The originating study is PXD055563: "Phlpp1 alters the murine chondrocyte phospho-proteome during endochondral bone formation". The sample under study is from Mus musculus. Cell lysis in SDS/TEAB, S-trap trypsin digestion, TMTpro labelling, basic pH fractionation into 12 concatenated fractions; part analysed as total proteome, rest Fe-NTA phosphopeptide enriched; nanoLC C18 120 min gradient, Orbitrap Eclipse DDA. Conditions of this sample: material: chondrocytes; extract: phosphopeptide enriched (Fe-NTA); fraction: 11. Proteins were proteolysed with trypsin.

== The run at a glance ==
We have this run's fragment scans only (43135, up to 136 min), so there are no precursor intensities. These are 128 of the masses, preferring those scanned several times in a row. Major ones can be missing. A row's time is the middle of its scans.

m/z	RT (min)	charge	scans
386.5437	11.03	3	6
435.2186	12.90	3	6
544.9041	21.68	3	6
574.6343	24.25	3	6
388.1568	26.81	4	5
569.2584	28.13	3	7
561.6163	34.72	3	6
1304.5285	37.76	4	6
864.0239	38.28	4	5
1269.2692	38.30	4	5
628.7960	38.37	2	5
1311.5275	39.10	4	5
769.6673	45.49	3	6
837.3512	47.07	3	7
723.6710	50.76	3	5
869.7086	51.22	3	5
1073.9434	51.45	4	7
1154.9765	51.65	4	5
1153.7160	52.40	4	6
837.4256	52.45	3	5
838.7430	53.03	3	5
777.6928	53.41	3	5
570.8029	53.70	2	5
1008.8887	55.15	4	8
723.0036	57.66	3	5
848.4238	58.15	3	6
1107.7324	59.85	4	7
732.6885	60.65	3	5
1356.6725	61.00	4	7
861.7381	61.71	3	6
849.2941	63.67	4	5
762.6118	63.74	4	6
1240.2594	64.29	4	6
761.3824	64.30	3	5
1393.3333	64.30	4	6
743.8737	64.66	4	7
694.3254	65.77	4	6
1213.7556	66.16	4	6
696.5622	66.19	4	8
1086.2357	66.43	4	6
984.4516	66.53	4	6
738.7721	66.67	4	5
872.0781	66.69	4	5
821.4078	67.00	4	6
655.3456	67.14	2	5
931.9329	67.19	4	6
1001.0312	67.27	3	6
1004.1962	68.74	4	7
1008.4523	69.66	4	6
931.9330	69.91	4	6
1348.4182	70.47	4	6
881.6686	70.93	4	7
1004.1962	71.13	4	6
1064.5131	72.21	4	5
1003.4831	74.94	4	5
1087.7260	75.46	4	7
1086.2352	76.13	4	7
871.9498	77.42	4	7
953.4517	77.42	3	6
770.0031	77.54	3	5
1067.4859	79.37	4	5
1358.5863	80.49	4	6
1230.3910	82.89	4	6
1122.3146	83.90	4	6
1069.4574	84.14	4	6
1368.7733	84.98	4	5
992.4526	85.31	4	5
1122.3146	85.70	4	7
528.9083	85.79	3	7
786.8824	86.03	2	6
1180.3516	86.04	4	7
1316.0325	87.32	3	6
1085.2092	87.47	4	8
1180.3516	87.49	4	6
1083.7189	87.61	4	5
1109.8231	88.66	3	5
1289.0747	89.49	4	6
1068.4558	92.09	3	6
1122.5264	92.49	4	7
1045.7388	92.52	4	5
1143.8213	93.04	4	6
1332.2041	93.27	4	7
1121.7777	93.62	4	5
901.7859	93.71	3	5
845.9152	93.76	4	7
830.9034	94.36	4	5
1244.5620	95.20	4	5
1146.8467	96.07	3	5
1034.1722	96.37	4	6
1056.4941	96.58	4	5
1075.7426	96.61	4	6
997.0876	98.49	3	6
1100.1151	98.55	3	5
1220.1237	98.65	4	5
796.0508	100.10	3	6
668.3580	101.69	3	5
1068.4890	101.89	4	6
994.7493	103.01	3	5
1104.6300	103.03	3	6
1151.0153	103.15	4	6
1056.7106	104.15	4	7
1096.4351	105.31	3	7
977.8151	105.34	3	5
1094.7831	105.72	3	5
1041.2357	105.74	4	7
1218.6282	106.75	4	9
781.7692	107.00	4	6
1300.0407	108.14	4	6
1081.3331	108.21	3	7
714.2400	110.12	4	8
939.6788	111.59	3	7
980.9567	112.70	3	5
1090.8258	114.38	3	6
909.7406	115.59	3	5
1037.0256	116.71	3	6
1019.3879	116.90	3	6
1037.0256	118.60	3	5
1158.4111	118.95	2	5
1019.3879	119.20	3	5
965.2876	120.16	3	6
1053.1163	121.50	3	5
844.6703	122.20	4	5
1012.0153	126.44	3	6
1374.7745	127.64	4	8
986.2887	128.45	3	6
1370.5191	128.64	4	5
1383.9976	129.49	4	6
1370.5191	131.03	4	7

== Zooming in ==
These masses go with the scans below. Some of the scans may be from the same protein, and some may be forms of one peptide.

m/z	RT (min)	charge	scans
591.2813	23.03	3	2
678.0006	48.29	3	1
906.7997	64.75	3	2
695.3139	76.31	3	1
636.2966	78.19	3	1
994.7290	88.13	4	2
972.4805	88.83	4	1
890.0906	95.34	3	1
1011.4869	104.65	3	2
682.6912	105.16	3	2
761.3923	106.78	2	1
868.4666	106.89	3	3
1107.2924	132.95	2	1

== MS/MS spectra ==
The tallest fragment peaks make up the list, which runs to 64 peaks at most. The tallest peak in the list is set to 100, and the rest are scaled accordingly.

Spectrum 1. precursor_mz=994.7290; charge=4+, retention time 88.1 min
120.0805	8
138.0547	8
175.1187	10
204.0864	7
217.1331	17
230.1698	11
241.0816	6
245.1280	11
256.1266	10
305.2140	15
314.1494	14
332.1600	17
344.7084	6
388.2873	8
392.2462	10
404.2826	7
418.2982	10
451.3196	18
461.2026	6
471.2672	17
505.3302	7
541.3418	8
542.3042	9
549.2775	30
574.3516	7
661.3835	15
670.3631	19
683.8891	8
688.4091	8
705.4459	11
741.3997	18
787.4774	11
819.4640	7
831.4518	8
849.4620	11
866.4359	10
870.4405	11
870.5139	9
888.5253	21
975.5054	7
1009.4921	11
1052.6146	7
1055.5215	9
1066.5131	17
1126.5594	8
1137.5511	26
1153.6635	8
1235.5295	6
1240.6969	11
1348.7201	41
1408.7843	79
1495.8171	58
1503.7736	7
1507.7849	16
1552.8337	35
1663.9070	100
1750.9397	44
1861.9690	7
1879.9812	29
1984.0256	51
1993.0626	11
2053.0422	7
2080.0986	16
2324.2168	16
Possible sequences:
#1 [TMTpro]-SLS[Phospho]SSTC[Carbamidomethyl]GAQDSSPFSLESPASPASTAK[TMTpro]PNYR (0.65)
#2 [TMTpro]-SLSS[Phospho]STC[Carbamidomethyl]GAQDSSPFSLESPASPASTAK[TMTpro]PNYR (0.15)
#3 [TMTpro]-SLSSS[Phospho]TC[Carbamidomethyl]GAQDSSPFSLESPASPASTAK[TMTpro]PNYR (0.10)
#4 [TMTpro]-SLSSST[Phospho]C[Carbamidomethyl]GAQDSSPFSLESPASPASTAK[TMTpro]PNYR (0.05)
Ions assigned, taking the likeliest candidate: 120.0805 -> immonium F | 175.1187 -> y1 | 217.1331 -> PF-CO internal | 245.1280 -> PF internal | 256.1266 -> SPA internal | 305.2140 -> whole tag | 314.1494 -> SPF-H2O internal | 332.1600 -> SPF internal | 392.2462 -> b1 | 505.3302 -> b2 | 549.2775 -> y4 | 574.3516 -> b3-H3PO4 | 661.3835 -> b4-H3PO4 | 849.4620 -> b6-H3PO4 | 1009.4921 -> b7-H3PO4 | 1052.6146 -> y6 | 1066.5131 -> b8-H3PO4 | 1137.5511 -> b9-H3PO4 | 1153.6635 -> y7 | 1235.5295 -> b9 | 1240.6969 -> y8 | 1408.7843 -> y10 | 1495.8171 -> y11 | 1663.9070 -> y13 | 1750.9397 -> y14 | 1861.9690 -> y15-H2O | 1879.9812 -> y15 | 1993.0626 -> y16 | 2080.0986 -> y17 | 2324.2168 -> y19

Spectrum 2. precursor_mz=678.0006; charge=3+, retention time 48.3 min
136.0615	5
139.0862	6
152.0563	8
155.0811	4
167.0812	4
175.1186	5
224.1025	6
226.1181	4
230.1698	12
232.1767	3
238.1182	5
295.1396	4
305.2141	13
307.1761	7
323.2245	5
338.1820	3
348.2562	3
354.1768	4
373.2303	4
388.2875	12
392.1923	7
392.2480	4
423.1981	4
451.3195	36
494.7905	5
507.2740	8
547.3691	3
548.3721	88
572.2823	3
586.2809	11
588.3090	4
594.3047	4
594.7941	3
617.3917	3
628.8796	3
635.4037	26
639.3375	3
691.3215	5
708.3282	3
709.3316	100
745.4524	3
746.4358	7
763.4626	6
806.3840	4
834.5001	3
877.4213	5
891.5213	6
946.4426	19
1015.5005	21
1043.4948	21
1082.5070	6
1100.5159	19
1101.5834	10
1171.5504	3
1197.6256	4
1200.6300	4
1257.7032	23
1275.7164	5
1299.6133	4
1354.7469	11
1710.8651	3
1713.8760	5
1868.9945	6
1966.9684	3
Possible sequences:
#1 [TMTpro]-MPIY[Phospho]GT[Phospho]AQPSAK[TMTpro] (0.40)
#2 something else (0.60)
Ions assigned: 305.2141 -> whole tag | 451.3195 -> y1 | 494.7905 -> y7-H3PO4^2 | 572.2823 -> y8^2 | 834.5001 -> y5 | 946.4426 -> b5 | 1100.5159 -> b7-H3PO4

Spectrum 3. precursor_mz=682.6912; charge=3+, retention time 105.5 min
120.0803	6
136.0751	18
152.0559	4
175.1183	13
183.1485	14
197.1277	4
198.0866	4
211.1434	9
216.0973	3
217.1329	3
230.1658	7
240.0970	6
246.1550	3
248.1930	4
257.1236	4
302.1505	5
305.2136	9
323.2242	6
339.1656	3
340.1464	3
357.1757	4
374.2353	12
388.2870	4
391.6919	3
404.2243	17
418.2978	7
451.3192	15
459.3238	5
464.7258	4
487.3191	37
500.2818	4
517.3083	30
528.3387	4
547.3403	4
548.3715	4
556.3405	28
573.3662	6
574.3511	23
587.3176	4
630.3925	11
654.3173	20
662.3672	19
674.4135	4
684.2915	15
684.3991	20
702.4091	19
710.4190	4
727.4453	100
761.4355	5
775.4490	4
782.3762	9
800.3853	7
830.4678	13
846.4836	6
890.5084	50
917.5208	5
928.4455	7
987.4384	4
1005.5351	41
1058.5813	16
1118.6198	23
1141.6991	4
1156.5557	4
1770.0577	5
Possible sequences:
#1 [TMTpro]-S[Phospho]LSQQLDYPILGTAR (0.99)
Ions assigned: 136.0751 -> immonium Y | 175.1183 -> y1 | 183.1485 -> PI-CO internal | 198.0866 -> SQ-H2O internal | 211.1434 -> PI internal | 216.0973 -> SQ internal | 246.1550 -> y2 | 257.1236 -> QQ internal | 305.2136 -> whole tag | 357.1757 -> QLD internal | 404.2243 -> y4 | 487.3191 -> b2-H3PO4 | 500.2818 -> y5-NH3 | 517.3083 -> y5 | 574.3511 -> b3-H3PO4 | 630.3925 -> y6 | 654.3173 -> b3-H2O | 702.4091 -> b4-H3PO4 | 710.4190 -> y7-NH3 | 727.4453 -> y7 | 782.3762 -> b4-H2O | 800.3853 -> b4 | 830.4678 -> b5-H3PO4 | 890.5084 -> y8 | 928.4455 -> b5 | 1005.5351 -> y9 | 1058.5813 -> b7-H3PO4 | 1118.6198 -> y10 | 1156.5557 -> b7

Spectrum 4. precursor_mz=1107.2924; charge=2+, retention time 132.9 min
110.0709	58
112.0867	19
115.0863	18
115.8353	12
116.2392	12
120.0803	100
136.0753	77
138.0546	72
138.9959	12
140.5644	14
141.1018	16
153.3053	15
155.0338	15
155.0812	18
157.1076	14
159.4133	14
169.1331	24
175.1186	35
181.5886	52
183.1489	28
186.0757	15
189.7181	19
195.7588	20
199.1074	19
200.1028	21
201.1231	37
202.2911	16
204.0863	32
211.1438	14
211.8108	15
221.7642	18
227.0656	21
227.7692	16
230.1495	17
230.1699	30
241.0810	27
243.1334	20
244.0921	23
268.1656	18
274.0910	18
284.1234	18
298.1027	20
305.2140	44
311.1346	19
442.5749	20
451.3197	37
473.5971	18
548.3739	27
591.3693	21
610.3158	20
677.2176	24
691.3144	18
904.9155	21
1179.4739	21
Possible sequences: none found

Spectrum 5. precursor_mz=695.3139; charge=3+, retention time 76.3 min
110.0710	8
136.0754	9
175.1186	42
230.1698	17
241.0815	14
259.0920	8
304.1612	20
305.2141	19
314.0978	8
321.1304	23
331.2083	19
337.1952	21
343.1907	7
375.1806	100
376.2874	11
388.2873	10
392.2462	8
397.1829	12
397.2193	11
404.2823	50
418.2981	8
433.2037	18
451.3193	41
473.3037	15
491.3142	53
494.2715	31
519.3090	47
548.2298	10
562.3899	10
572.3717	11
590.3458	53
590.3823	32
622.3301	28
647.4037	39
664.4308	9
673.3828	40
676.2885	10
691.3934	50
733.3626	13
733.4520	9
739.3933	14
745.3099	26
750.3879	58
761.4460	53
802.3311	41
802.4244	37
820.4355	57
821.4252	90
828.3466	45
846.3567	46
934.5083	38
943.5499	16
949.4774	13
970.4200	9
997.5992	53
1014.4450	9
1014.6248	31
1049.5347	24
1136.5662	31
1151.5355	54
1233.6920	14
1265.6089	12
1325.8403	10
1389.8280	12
Possible sequences:
#1 [TMTpro]-VSVGNLS[Phospho]VTS[Phospho]QDEER (0.95)
Ions assigned: 175.1186 -> y1 | 304.1612 -> y2 | 305.2141 -> whole tag | 376.2874 -> a1 | 404.2823 -> b1 | 433.2037 -> y3 | 473.3037 -> b2-H2O | 491.3142 -> b2 | 548.2298 -> y4 | 562.3899 -> a3 | 572.3717 -> b3-H2O | 590.3823 -> b3 | 647.4037 -> b4 | 676.2885 -> y5 | 733.4520 -> a5 | 745.3099 -> y6-H3PO4 | 761.4460 -> b5 | 846.3567 -> y7-H3PO4 | 943.5499 -> b7-H3PO4
Likely interfering peptide: [TMTpro]-VDATEESDLAQQYGVR/3 at m/z 695.69, with 331.2083 -> y3 | 494.2715 -> y4 | 519.3090 -> b2 | 590.3458 -> b3 | 622.3301 -> y5 | 691.3934 -> b4 | 750.3879 -> y6 | 820.4355 -> b5 | 821.4252 -> y7 | 934.5083 -> y8 | 949.4774 -> b6 | 1049.5347 -> y9 | 1136.5662 -> y10 | 1151.5355 -> b8 | 1265.6089 -> y11

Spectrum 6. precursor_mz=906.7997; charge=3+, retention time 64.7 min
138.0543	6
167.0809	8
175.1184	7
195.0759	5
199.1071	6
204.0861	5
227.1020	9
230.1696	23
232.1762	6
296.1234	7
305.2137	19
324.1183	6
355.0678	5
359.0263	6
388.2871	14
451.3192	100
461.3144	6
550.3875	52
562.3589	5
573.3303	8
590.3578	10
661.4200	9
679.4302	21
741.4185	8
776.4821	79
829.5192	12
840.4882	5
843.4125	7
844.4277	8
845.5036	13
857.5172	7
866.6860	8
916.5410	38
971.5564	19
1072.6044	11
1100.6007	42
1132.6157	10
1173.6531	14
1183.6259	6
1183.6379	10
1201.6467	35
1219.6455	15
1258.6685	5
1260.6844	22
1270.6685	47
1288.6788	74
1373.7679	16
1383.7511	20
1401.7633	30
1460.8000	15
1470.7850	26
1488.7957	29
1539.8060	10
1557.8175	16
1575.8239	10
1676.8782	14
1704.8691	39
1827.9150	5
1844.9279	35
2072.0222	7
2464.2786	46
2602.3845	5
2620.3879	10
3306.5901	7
Possible sequences:
#1 [TMTpro]-REPAVNETSLSSEAS[Phospho]PEVK[TMTpro] (0.99)
Ions assigned: 199.1071 -> EP-CO internal | 227.1020 -> EP internal | 305.2137 -> whole tag | 451.3192 -> y1 | 461.3144 -> b1 | 550.3875 -> y2 | 562.3589 -> a2 | 573.3303 -> b2-NH3 | 590.3578 -> b2 | 661.4200 -> y3-H2O | 679.4302 -> y3 | 741.4185 -> b4-NH3 | 776.4821 -> y4 | 829.5192 -> a5 | 840.4882 -> b5-NH3 | 844.4277 -> b13-NH3^2 | 845.5036 -> y5-H3PO4 | 857.5172 -> b5 | 916.5410 -> y6-H3PO4 | 971.5564 -> b6 | 1072.6044 -> a7 | 1100.6007 -> b7 | 1132.6157 -> y8-H3PO4 | 1173.6531 -> a8 | 1183.6379 -> b8-H2O | 1201.6467 -> b8 | 1219.6455 -> y9-H3PO4 | 1260.6844 -> a9 | 1270.6685 -> b9-H2O | 1288.6788 -> b9 | 1373.7679 -> a10 | 1383.7511 -> b10-H2O | 1401.7633 -> b10 | 1460.8000 -> a11 | 1470.7850 -> b11-H2O | 1488.7957 -> b11 | 1557.8175 -> b12-H2O | 1575.8239 -> b12 | 1676.8782 -> a13 | 1704.8691 -> b13 | 1844.9279 -> b15-H3PO4

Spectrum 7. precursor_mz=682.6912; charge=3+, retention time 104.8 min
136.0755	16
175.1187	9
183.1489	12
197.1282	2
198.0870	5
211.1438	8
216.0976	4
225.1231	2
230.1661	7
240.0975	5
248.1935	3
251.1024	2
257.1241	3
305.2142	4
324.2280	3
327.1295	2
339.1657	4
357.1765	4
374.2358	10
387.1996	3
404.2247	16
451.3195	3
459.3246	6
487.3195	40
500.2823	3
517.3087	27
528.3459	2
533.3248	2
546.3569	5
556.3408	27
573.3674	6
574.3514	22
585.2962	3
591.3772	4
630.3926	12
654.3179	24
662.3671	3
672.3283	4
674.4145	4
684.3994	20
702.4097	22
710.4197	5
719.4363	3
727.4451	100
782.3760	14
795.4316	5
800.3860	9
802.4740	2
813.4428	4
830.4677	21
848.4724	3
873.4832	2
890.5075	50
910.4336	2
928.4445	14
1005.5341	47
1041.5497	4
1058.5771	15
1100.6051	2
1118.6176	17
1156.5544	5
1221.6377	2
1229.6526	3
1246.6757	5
Same precursor as scan 3. Recurring here: that scan's y1, y4, y5, y6, y7, y8, y9 and y10.
Possible sequences:
#1 [TMTpro]-S[Phospho]LSQQLDYPILGTAR (0.99)
Ions assigned: 136.0755 -> immonium Y | 175.1187 -> y1 | 183.1489 -> PI-CO internal | 198.0870 -> SQ-H2O internal | 211.1438 -> PI internal | 216.0976 -> SQ internal | 257.1241 -> QQ internal | 305.2142 -> whole tag | 324.2280 -> PIL internal | 357.1765 -> QLD internal | 387.1996 -> y4-NH3 | 404.2247 -> y4 | 487.3195 -> b2-H3PO4 | 500.2823 -> y5-NH3 | 517.3087 -> y5 | 574.3514 -> b3-H3PO4 | 585.2962 -> b2 | 630.3926 -> y6 | 654.3179 -> b3-H2O | 672.3283 -> b3 | 702.4097 -> b4-H3PO4 | 710.4197 -> y7-NH3 | 727.4451 -> y7 | 782.3760 -> b4-H2O | 800.3860 -> b4 | 830.4677 -> b5-H3PO4 | 873.4832 -> y8-NH3 | 890.5075 -> y8 | 910.4336 -> b5-H2O | 928.4445 -> b5 | 1005.5341 -> y9 | 1058.5771 -> b7-H3PO4 | 1100.6051 -> y10-H2O | 1118.6176 -> y10 | 1156.5544 -> b7 | 1221.6377 -> b8-H3PO4 | 1229.6526 -> y11-NH3 | 1246.6757 -> y11

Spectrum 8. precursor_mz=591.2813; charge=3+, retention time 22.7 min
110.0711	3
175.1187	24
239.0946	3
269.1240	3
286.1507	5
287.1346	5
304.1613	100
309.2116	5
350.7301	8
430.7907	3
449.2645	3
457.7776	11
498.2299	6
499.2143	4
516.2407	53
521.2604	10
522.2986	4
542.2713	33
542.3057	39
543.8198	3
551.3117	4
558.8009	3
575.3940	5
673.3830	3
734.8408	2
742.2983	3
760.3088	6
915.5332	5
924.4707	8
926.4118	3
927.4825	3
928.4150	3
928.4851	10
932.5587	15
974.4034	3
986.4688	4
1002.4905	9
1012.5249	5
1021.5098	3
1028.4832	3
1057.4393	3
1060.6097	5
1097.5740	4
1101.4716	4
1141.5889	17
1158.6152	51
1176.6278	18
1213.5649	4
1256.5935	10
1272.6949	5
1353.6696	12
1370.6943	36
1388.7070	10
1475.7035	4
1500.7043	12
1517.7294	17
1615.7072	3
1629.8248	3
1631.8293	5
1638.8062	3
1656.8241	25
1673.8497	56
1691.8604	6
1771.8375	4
Possible sequences:
#1 [TMTpro]-RRT[Phospho]VDEDPDER (0.99)
Ions assigned: 175.1187 -> y1 | 286.1507 -> y2-H2O | 287.1346 -> y2-NH3 | 304.1613 -> y2 | 309.2116 -> b2^2 | 350.7301 -> b3-H3PO4^2 | 457.7776 -> b5-H3PO4^2 | 498.2299 -> y4-H2O | 499.2143 -> y4-NH3 | 516.2407 -> y4 | 522.2986 -> b6-H3PO4^2 | 734.8408 -> b9^2 | 742.2983 -> y6-H2O | 760.3088 -> y6 | 974.4034 -> y8 | 1012.5249 -> b5 | 1057.4393 -> y9-H3PO4 | 1158.6152 -> b7-H3PO4 | 1256.5935 -> b7 | 1370.6943 -> b9-H3PO4 | 1771.8375 -> parent

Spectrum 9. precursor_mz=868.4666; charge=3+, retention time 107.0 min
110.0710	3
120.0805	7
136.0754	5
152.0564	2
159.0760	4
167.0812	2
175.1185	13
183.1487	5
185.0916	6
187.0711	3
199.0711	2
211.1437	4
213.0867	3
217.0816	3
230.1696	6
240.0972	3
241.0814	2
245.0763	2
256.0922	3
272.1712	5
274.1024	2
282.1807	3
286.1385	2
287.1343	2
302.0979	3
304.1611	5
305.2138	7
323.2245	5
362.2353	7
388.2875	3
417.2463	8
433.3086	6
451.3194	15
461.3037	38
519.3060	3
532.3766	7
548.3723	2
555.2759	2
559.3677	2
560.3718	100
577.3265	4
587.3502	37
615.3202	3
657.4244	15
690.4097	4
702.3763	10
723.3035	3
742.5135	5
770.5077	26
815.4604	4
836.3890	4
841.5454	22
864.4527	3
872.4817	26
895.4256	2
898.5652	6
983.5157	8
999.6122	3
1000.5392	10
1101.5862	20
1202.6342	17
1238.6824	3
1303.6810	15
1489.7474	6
Possible sequences:
#1 [TMTpro]-GVVPLAGTDGETTTQGLDGLLER (0.99)
Ions assigned: 159.0760 -> GT internal | 175.1185 -> y1 | 183.1487 -> PL-CO internal | 187.0711 -> GE internal | 199.0711 -> TD-H2O internal | 211.1437 -> PL internal | 217.0816 -> TD internal | 256.0922 -> GTD-H2O internal | 274.1024 -> GTD internal | 282.1807 -> PLA internal | 286.1385 -> GLD internal | 287.1343 -> y2-NH3 | 302.0979 -> DGE internal | 304.1611 -> y2 | 305.2138 -> whole tag | 362.2353 -> b1 | 417.2463 -> y3 | 433.3086 -> a2 | 461.3037 -> b2 | 532.3766 -> a3 | 555.2759 -> PLAGTD internal | 560.3718 -> b3 | 587.3502 -> y5 | 657.4244 -> b4 | 702.3763 -> y6 | 742.5135 -> a5 | 770.5077 -> b5 | 815.4604 -> y7 | 841.5454 -> b6 | 872.4817 -> y8 | 898.5652 -> b7 | 983.5157 -> y9-NH3 | 999.6122 -> b8 | 1000.5392 -> y9 | 1101.5862 -> y10 | 1202.6342 -> y11 | 1303.6810 -> y12 | 1489.7474 -> y14

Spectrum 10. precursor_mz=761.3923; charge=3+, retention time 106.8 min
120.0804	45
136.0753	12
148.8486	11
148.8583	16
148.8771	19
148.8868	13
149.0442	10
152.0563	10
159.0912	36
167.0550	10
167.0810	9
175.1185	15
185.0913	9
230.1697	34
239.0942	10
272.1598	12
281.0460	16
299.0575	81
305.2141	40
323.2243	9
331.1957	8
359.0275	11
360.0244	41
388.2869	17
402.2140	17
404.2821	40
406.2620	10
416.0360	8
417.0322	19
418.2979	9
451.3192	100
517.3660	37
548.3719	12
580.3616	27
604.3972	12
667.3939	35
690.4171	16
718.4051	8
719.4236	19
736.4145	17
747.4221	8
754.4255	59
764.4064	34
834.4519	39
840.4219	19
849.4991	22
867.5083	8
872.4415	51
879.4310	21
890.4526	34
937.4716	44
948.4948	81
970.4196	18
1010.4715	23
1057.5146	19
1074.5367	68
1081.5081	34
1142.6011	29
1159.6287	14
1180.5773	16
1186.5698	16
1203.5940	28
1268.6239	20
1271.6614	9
Possible sequences:
#1 [TMTpro]-VISDDNWS[Phospho]LLSSEK[TMTpro] picked at isotope +1 (0.98)
Ions assigned: 159.0912 -> immonium W | 305.2141 -> whole tag | 404.2821 -> b1 | 451.3192 -> y1 | 517.3660 -> b2 | 580.3616 -> y2 | 604.3972 -> b3 | 667.3939 -> y3 | 719.4236 -> b4 | 736.4145 -> y4-H2O | 754.4255 -> y4 | 834.4519 -> b5 | 849.4991 -> y5-H2O | 867.5083 -> y5 | 890.4526 -> y13-H3PO4^2 | 948.4948 -> b6 | 1203.5940 -> b8-H3PO4

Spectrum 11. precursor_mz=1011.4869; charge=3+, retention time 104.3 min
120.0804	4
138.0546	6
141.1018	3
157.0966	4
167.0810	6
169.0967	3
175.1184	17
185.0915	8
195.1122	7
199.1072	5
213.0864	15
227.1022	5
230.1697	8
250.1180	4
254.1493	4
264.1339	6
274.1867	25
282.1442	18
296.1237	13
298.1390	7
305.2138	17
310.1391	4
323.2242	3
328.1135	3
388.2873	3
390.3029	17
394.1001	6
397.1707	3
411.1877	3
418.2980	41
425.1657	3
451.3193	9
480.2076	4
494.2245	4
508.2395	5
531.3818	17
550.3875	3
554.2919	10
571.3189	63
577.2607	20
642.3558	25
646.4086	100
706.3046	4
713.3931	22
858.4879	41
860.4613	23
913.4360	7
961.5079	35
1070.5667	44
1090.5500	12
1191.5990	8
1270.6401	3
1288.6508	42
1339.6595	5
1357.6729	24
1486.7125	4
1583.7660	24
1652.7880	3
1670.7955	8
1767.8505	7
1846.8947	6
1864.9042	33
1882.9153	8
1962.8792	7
Possible sequences:
#1 [TMTpro]-ILDPDPDPPSPES[Phospho]PTETFAAPAEVR (0.98)
Ions assigned: 120.0804 -> immonium F | 141.1018 -> AP-CO internal | 157.0966 -> PS-CO internal | 167.0810 -> PS-H2O internal | 169.0967 -> AP internal | 175.1184 -> y1 | 185.0915 -> PS internal | 195.1122 -> PP internal | 199.1072 -> PT internal | 213.0864 -> DP internal | 227.1022 -> PE internal | 264.1339 -> PPS-H2O internal | 274.1867 -> y2 | 282.1442 -> PPS internal | 298.1390 -> PAE internal | 305.2138 -> whole tag | 310.1391 -> PDP internal | 328.1135 -> DPD internal | 390.3029 -> a1 | 394.1001 -> PES[Phospho] internal | 397.1707 -> DPPS internal | 411.1877 -> PSPE internal | 418.2980 -> b1 | 425.1657 -> DPDP internal | 494.2245 -> PDPPS internal | 508.2395 -> PPSPE internal | 531.3818 -> b2 | 554.2919 -> y5-NH3 | 571.3189 -> y5 | 642.3558 -> y6 | 646.4086 -> b3 | 713.3931 -> y7 | 858.4879 -> b5 | 860.4613 -> y8 | 961.5079 -> y9 | 1070.5667 -> b7 | 1090.5500 -> y10 | 1191.5990 -> y11 | 1270.6401 -> y12-H2O | 1288.6508 -> y12 | 1357.6729 -> y13-H3PO4 | 1486.7125 -> y14-H3PO4 | 1583.7660 -> y15-H3PO4 | 1670.7955 -> y16-H3PO4 | 1767.8505 -> y17-H3PO4 | 1864.9042 -> y18-H3PO4 | 1962.8792 -> y18

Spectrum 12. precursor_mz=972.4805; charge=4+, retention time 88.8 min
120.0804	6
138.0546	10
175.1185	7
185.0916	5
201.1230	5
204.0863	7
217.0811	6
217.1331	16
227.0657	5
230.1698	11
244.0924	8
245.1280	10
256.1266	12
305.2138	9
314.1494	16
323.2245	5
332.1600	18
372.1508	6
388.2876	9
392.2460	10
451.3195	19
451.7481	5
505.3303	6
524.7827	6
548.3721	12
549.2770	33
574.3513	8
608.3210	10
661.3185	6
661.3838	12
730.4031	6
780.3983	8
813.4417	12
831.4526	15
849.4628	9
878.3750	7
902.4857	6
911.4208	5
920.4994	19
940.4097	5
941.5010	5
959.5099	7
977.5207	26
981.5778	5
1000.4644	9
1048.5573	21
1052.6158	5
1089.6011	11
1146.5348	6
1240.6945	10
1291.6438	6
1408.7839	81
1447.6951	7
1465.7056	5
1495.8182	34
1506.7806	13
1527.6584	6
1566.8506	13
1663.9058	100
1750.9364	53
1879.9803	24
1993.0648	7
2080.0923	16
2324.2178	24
Possible sequences:
#1 [TMTpro]-SLSSSTC[Trioxidation]GAQDSSPFSLESPASPASTAK[TMTpro]PNYR (0.90)
Ions assigned: 120.0804 -> immonium F | 175.1185 -> y1 | 185.0916 -> SP internal | 201.1230 -> LS internal | 217.0811 -> ES internal | 217.1331 -> PF-CO internal | 244.0924 -> QD internal | 245.1280 -> PF internal | 256.1266 -> SPA internal | 305.2138 -> whole tag | 314.1494 -> SPF-H2O internal | 332.1600 -> SPF internal | 372.1508 -> GAQD internal | 392.2460 -> b1 | 505.3303 -> b2 | 549.2770 -> y4 | 574.3513 -> b3-H2O | 661.3185 -> PFSLES internal | 661.3838 -> b4-H2O | 849.4628 -> b6-H2O | 981.5778 -> y5 | 1000.4644 -> b7-H2O | 1052.6158 -> y6 | 1146.5348 -> b9 | 1240.6945 -> y8 | 1408.7839 -> y10 | 1495.8182 -> y11 | 1566.8506 -> y12 | 1663.9058 -> y13 | 1750.9364 -> y14 | 1879.9803 -> y15 | 1993.0648 -> y16 | 2080.0923 -> y17 | 2324.2178 -> y19

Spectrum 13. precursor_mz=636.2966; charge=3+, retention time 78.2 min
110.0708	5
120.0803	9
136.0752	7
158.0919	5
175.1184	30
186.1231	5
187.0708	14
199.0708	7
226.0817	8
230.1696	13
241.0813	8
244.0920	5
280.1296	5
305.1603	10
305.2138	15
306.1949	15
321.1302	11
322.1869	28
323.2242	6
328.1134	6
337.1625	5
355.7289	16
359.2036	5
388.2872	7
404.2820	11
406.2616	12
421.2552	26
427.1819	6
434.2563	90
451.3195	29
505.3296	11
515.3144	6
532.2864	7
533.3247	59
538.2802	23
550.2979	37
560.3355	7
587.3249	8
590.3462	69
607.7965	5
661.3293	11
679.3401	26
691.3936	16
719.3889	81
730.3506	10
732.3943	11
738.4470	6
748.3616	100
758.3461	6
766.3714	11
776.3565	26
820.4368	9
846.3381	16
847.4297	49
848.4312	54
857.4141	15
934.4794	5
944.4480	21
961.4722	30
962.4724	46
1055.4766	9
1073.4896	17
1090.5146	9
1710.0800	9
Possible sequences:
#1 [TMTpro]-EVGEENVS[Phospho]EEVFR (0.99)
Ions assigned: 120.0803 -> immonium F | 158.0919 -> y1-NH3 | 175.1184 -> y1 | 187.0708 -> GE internal | 226.0817 -> EN-H2O internal | 244.0920 -> EN internal | 305.1603 -> y2-NH3 | 305.2138 -> whole tag | 322.1869 -> y2 | 406.2616 -> a1 | 421.2552 -> y3 | 434.2563 -> b1 | 505.3296 -> a2 | 515.3144 -> b2-H2O | 532.2864 -> y4-H2O | 533.3247 -> b2 | 550.2979 -> y4 | 590.3462 -> b3 | 661.3293 -> y5-H2O | 679.3401 -> y5 | 691.3936 -> a4 | 719.3889 -> b4 | 748.3616 -> y6-H3PO4 | 820.4368 -> a5 | 846.3381 -> y6 | 847.4297 -> y7-H3PO4 | 848.4312 -> b5 | 934.4794 -> a6 | 961.4722 -> y8-H3PO4 | 962.4724 -> b6 | 1090.5146 -> y9-H3PO4

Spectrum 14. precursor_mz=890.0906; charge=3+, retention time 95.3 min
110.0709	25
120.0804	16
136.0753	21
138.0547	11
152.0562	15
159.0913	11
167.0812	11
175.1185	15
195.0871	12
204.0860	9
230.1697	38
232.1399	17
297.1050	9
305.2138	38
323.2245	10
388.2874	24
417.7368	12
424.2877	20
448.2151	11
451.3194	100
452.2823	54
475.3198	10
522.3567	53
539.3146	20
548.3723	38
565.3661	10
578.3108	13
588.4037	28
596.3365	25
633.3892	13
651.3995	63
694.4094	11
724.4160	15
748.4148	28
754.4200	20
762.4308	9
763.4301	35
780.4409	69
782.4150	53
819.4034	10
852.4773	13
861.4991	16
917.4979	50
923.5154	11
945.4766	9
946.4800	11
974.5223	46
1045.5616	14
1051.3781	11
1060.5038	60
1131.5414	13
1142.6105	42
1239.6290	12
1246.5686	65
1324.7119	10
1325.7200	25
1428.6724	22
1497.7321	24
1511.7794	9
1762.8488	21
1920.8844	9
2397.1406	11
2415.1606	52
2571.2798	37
Possible sequences:
#1 [TMTpro]-FSGWYDADLS[Phospho]PAGHEEAK[TMTpro] (0.99)
Ions assigned: 110.0709 -> immonium H | 120.0804 -> immonium F | 136.0753 -> immonium Y | 159.0913 -> immonium W | 195.0871 -> GH internal | 305.2138 -> whole tag | 424.2877 -> a1 | 451.3194 -> y1 | 452.2823 -> b1 | 522.3567 -> y2 | 539.3146 -> b2 | 596.3365 -> b3 | 633.3892 -> y3-H2O | 651.3995 -> y3 | 754.4200 -> a4 | 762.4308 -> y4-H2O | 780.4409 -> y4 | 782.4150 -> b4 | 917.4979 -> y5 | 945.4766 -> b5 | 946.4800 -> b5 M+1 | 974.5223 -> y6 | 1045.5616 -> y7 | 1060.5038 -> b6 | 1131.5414 -> b7 | 1142.6105 -> y8 | 1246.5686 -> b8 | 1324.7119 -> y10-H3PO4 | 1428.6724 -> b10-H3PO4

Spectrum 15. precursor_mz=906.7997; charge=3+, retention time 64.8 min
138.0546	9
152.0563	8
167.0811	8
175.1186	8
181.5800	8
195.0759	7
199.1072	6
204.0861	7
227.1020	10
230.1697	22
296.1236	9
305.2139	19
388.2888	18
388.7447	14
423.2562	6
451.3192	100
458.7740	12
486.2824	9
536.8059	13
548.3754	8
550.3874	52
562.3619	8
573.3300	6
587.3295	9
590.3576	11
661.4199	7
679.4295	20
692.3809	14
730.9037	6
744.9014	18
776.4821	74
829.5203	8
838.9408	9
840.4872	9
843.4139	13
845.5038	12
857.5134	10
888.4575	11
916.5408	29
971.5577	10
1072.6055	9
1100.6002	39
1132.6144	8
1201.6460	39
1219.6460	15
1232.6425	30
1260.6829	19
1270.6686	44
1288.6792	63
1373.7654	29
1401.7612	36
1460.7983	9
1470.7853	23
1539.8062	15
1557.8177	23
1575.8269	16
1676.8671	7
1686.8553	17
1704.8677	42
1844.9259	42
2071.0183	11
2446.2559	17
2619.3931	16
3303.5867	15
Same precursor as scan 6 and at about the same time. The peaks in common include that scan's b9, b10, b12, b13, y1, y2, y3 and y4.
Possible sequences:
#1 [TMTpro]-REPAVNETSLSSEAS[Phospho]PEVK[TMTpro] (0.99)
Ions assigned: 199.1072 -> EP-CO internal | 227.1020 -> EP internal | 305.2139 -> whole tag | 388.7447 -> y4^2 | 423.2562 -> y5-H3PO4^2 | 451.3192 -> y1 | 458.7740 -> y6-H3PO4^2 | 486.2824 -> b6^2 | 550.3874 -> y2 | 562.3619 -> a2 | 573.3300 -> b2-NH3 | 590.3576 -> b2 | 661.4199 -> y3-H2O | 679.4295 -> y3 | 692.3809 -> b10-H2O^2 | 744.9014 -> b11^2 | 776.4821 -> y4 | 829.5203 -> a5 | 840.4872 -> b5-NH3 | 845.5038 -> y5-H3PO4 | 857.5134 -> b5 | 888.4575 -> b14^2 | 916.5408 -> y6-H3PO4 | 971.5577 -> b6 | 1072.6055 -> a7 | 1100.6002 -> b7 | 1132.6144 -> y8-H3PO4 | 1201.6460 -> b8 | 1219.6460 -> y9-H3PO4 | 1260.6829 -> a9 | 1270.6686 -> b9-H2O | 1288.6792 -> b9 | 1373.7654 -> a10 | 1401.7612 -> b10 | 1470.7853 -> b11-H2O | 1557.8177 -> b12-H2O | 1575.8269 -> b12 | 1676.8671 -> a13 | 1686.8553 -> b13-H2O | 1704.8677 -> b13 | 1844.9259 -> b15-H3PO4 | 2071.0183 -> b17-H3PO4

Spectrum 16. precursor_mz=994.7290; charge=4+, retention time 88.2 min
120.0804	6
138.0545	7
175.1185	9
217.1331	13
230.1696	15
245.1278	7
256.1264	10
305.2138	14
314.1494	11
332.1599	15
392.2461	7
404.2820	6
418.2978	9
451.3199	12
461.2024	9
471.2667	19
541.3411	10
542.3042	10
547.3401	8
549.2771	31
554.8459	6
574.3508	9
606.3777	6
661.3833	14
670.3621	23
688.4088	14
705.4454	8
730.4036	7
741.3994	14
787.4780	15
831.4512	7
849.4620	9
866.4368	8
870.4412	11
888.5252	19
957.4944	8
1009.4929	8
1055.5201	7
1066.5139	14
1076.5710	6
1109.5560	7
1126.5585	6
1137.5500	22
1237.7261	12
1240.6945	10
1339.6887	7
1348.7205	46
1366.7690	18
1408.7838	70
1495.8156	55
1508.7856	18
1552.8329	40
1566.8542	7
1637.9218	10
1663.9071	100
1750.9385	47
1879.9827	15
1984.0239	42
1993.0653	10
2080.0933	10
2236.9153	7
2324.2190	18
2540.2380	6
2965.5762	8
Compared with scan 12, this peptide measures about 88.99 Da heavier. The peaks in common include scan 12's y11, y12, y13, y14, y15, y16, y17 and y19.
Possible sequences:
#1 [TMTpro]-SLS[Phospho]SSTC[Carbamidomethyl]GAQDSSPFSLESPASPASTAK[TMTpro]PNYR (0.65)
#2 [TMTpro]-SLSS[Phospho]STC[Carbamidomethyl]GAQDSSPFSLESPASPASTAK[TMTpro]PNYR (0.15)
#3 [TMTpro]-SLSSS[Phospho]TC[Carbamidomethyl]GAQDSSPFSLESPASPASTAK[TMTpro]PNYR (0.10)
Ions assigned, taking the likeliest candidate: 120.0804 -> immonium F | 175.1185 -> y1 | 217.1331 -> PF-CO internal | 245.1278 -> PF internal | 256.1264 -> SPA internal | 305.2138 -> whole tag | 314.1494 -> SPF-H2O internal | 332.1599 -> SPF internal | 392.2461 -> b1 | 549.2771 -> y4 | 574.3508 -> b3-H3PO4 | 661.3833 -> b4-H3PO4 | 849.4620 -> b6-H3PO4 | 1009.4929 -> b7-H3PO4 | 1066.5139 -> b8-H3PO4 | 1137.5500 -> b9-H3PO4 | 1240.6945 -> y8 | 1408.7838 -> y10 | 1495.8156 -> y11 | 1566.8542 -> y12 | 1663.9071 -> y13 | 1750.9385 -> y14 | 1879.9827 -> y15 | 1993.0653 -> y16 | 2080.0933 -> y17 | 2324.2190 -> y19

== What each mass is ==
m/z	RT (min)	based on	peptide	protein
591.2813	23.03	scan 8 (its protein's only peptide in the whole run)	[TMTpro]-RRT[Phospho]VDEDPDER	Atf7 (rests on one peptide)
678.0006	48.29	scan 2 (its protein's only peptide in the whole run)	[TMTpro]-MPIY[Phospho]GT[Phospho]AQPSAK[TMTpro] (only a guess)	Pald1, if the peptide is right (rests on one peptide)
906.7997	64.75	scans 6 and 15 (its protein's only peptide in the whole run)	[TMTpro]-REPAVNETSLSSEAS[Phospho]PEVK[TMTpro]	Casp8ap2 (rests on one peptide)
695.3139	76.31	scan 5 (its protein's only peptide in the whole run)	[TMTpro]-VSVGNLS[Phospho]VTS[Phospho]QDEER	Rnf149 (rests on one peptide)
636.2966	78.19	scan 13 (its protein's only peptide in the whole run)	[TMTpro]-EVGEENVS[Phospho]EEVFR	Hrc (rests on one peptide)
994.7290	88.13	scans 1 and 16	[TMTpro]-SLS[Phospho]SSTC[Carbamidomethyl]GAQDSSPFSLESPASPASTAK[TMTpro]PNYR (site uncertain)	Il16
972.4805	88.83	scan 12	[TMTpro]-SLSSSTC[Trioxidation]GAQDSSPFSLESPASPASTAK[TMTpro]PNYR	Il16
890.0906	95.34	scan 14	[TMTpro]-FSGWYDADLS[Phospho]PAGHEEAK[TMTpro]	Pgam1
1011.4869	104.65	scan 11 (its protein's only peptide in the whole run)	[TMTpro]-ILDPDPDPPSPES[Phospho]PTETFAAPAEVR	Spindoc (rests on one peptide)
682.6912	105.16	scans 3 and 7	[TMTpro]-S[Phospho]LSQQLDYPILGTAR	Il16
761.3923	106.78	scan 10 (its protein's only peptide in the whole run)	[TMTpro]-VISDDNWS[Phospho]LLSSEK[TMTpro] picked at isotope +1	Casp8ap2 (rests on one peptide)
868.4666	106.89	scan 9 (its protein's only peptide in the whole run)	[TMTpro]-GVVPLAGTDGETTTQGLDGLLER	Aldoc (rests on one peptide)
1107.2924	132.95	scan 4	no label	-

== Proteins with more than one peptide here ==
- Scans 1, 3, 7, 12 and 16: 2 peptides of Pro-interleukin-16 (Il16, O54824). These scans cover residues 175-189 and 317-348 of its 1322 residues.
- Scans 6, 10 and 15: 2 peptides of CASP8-associated protein 2 (Casp8ap2, Q9WUF3). These scans cover residues 1353-1366 and 1862-1880 of its 1962 residues.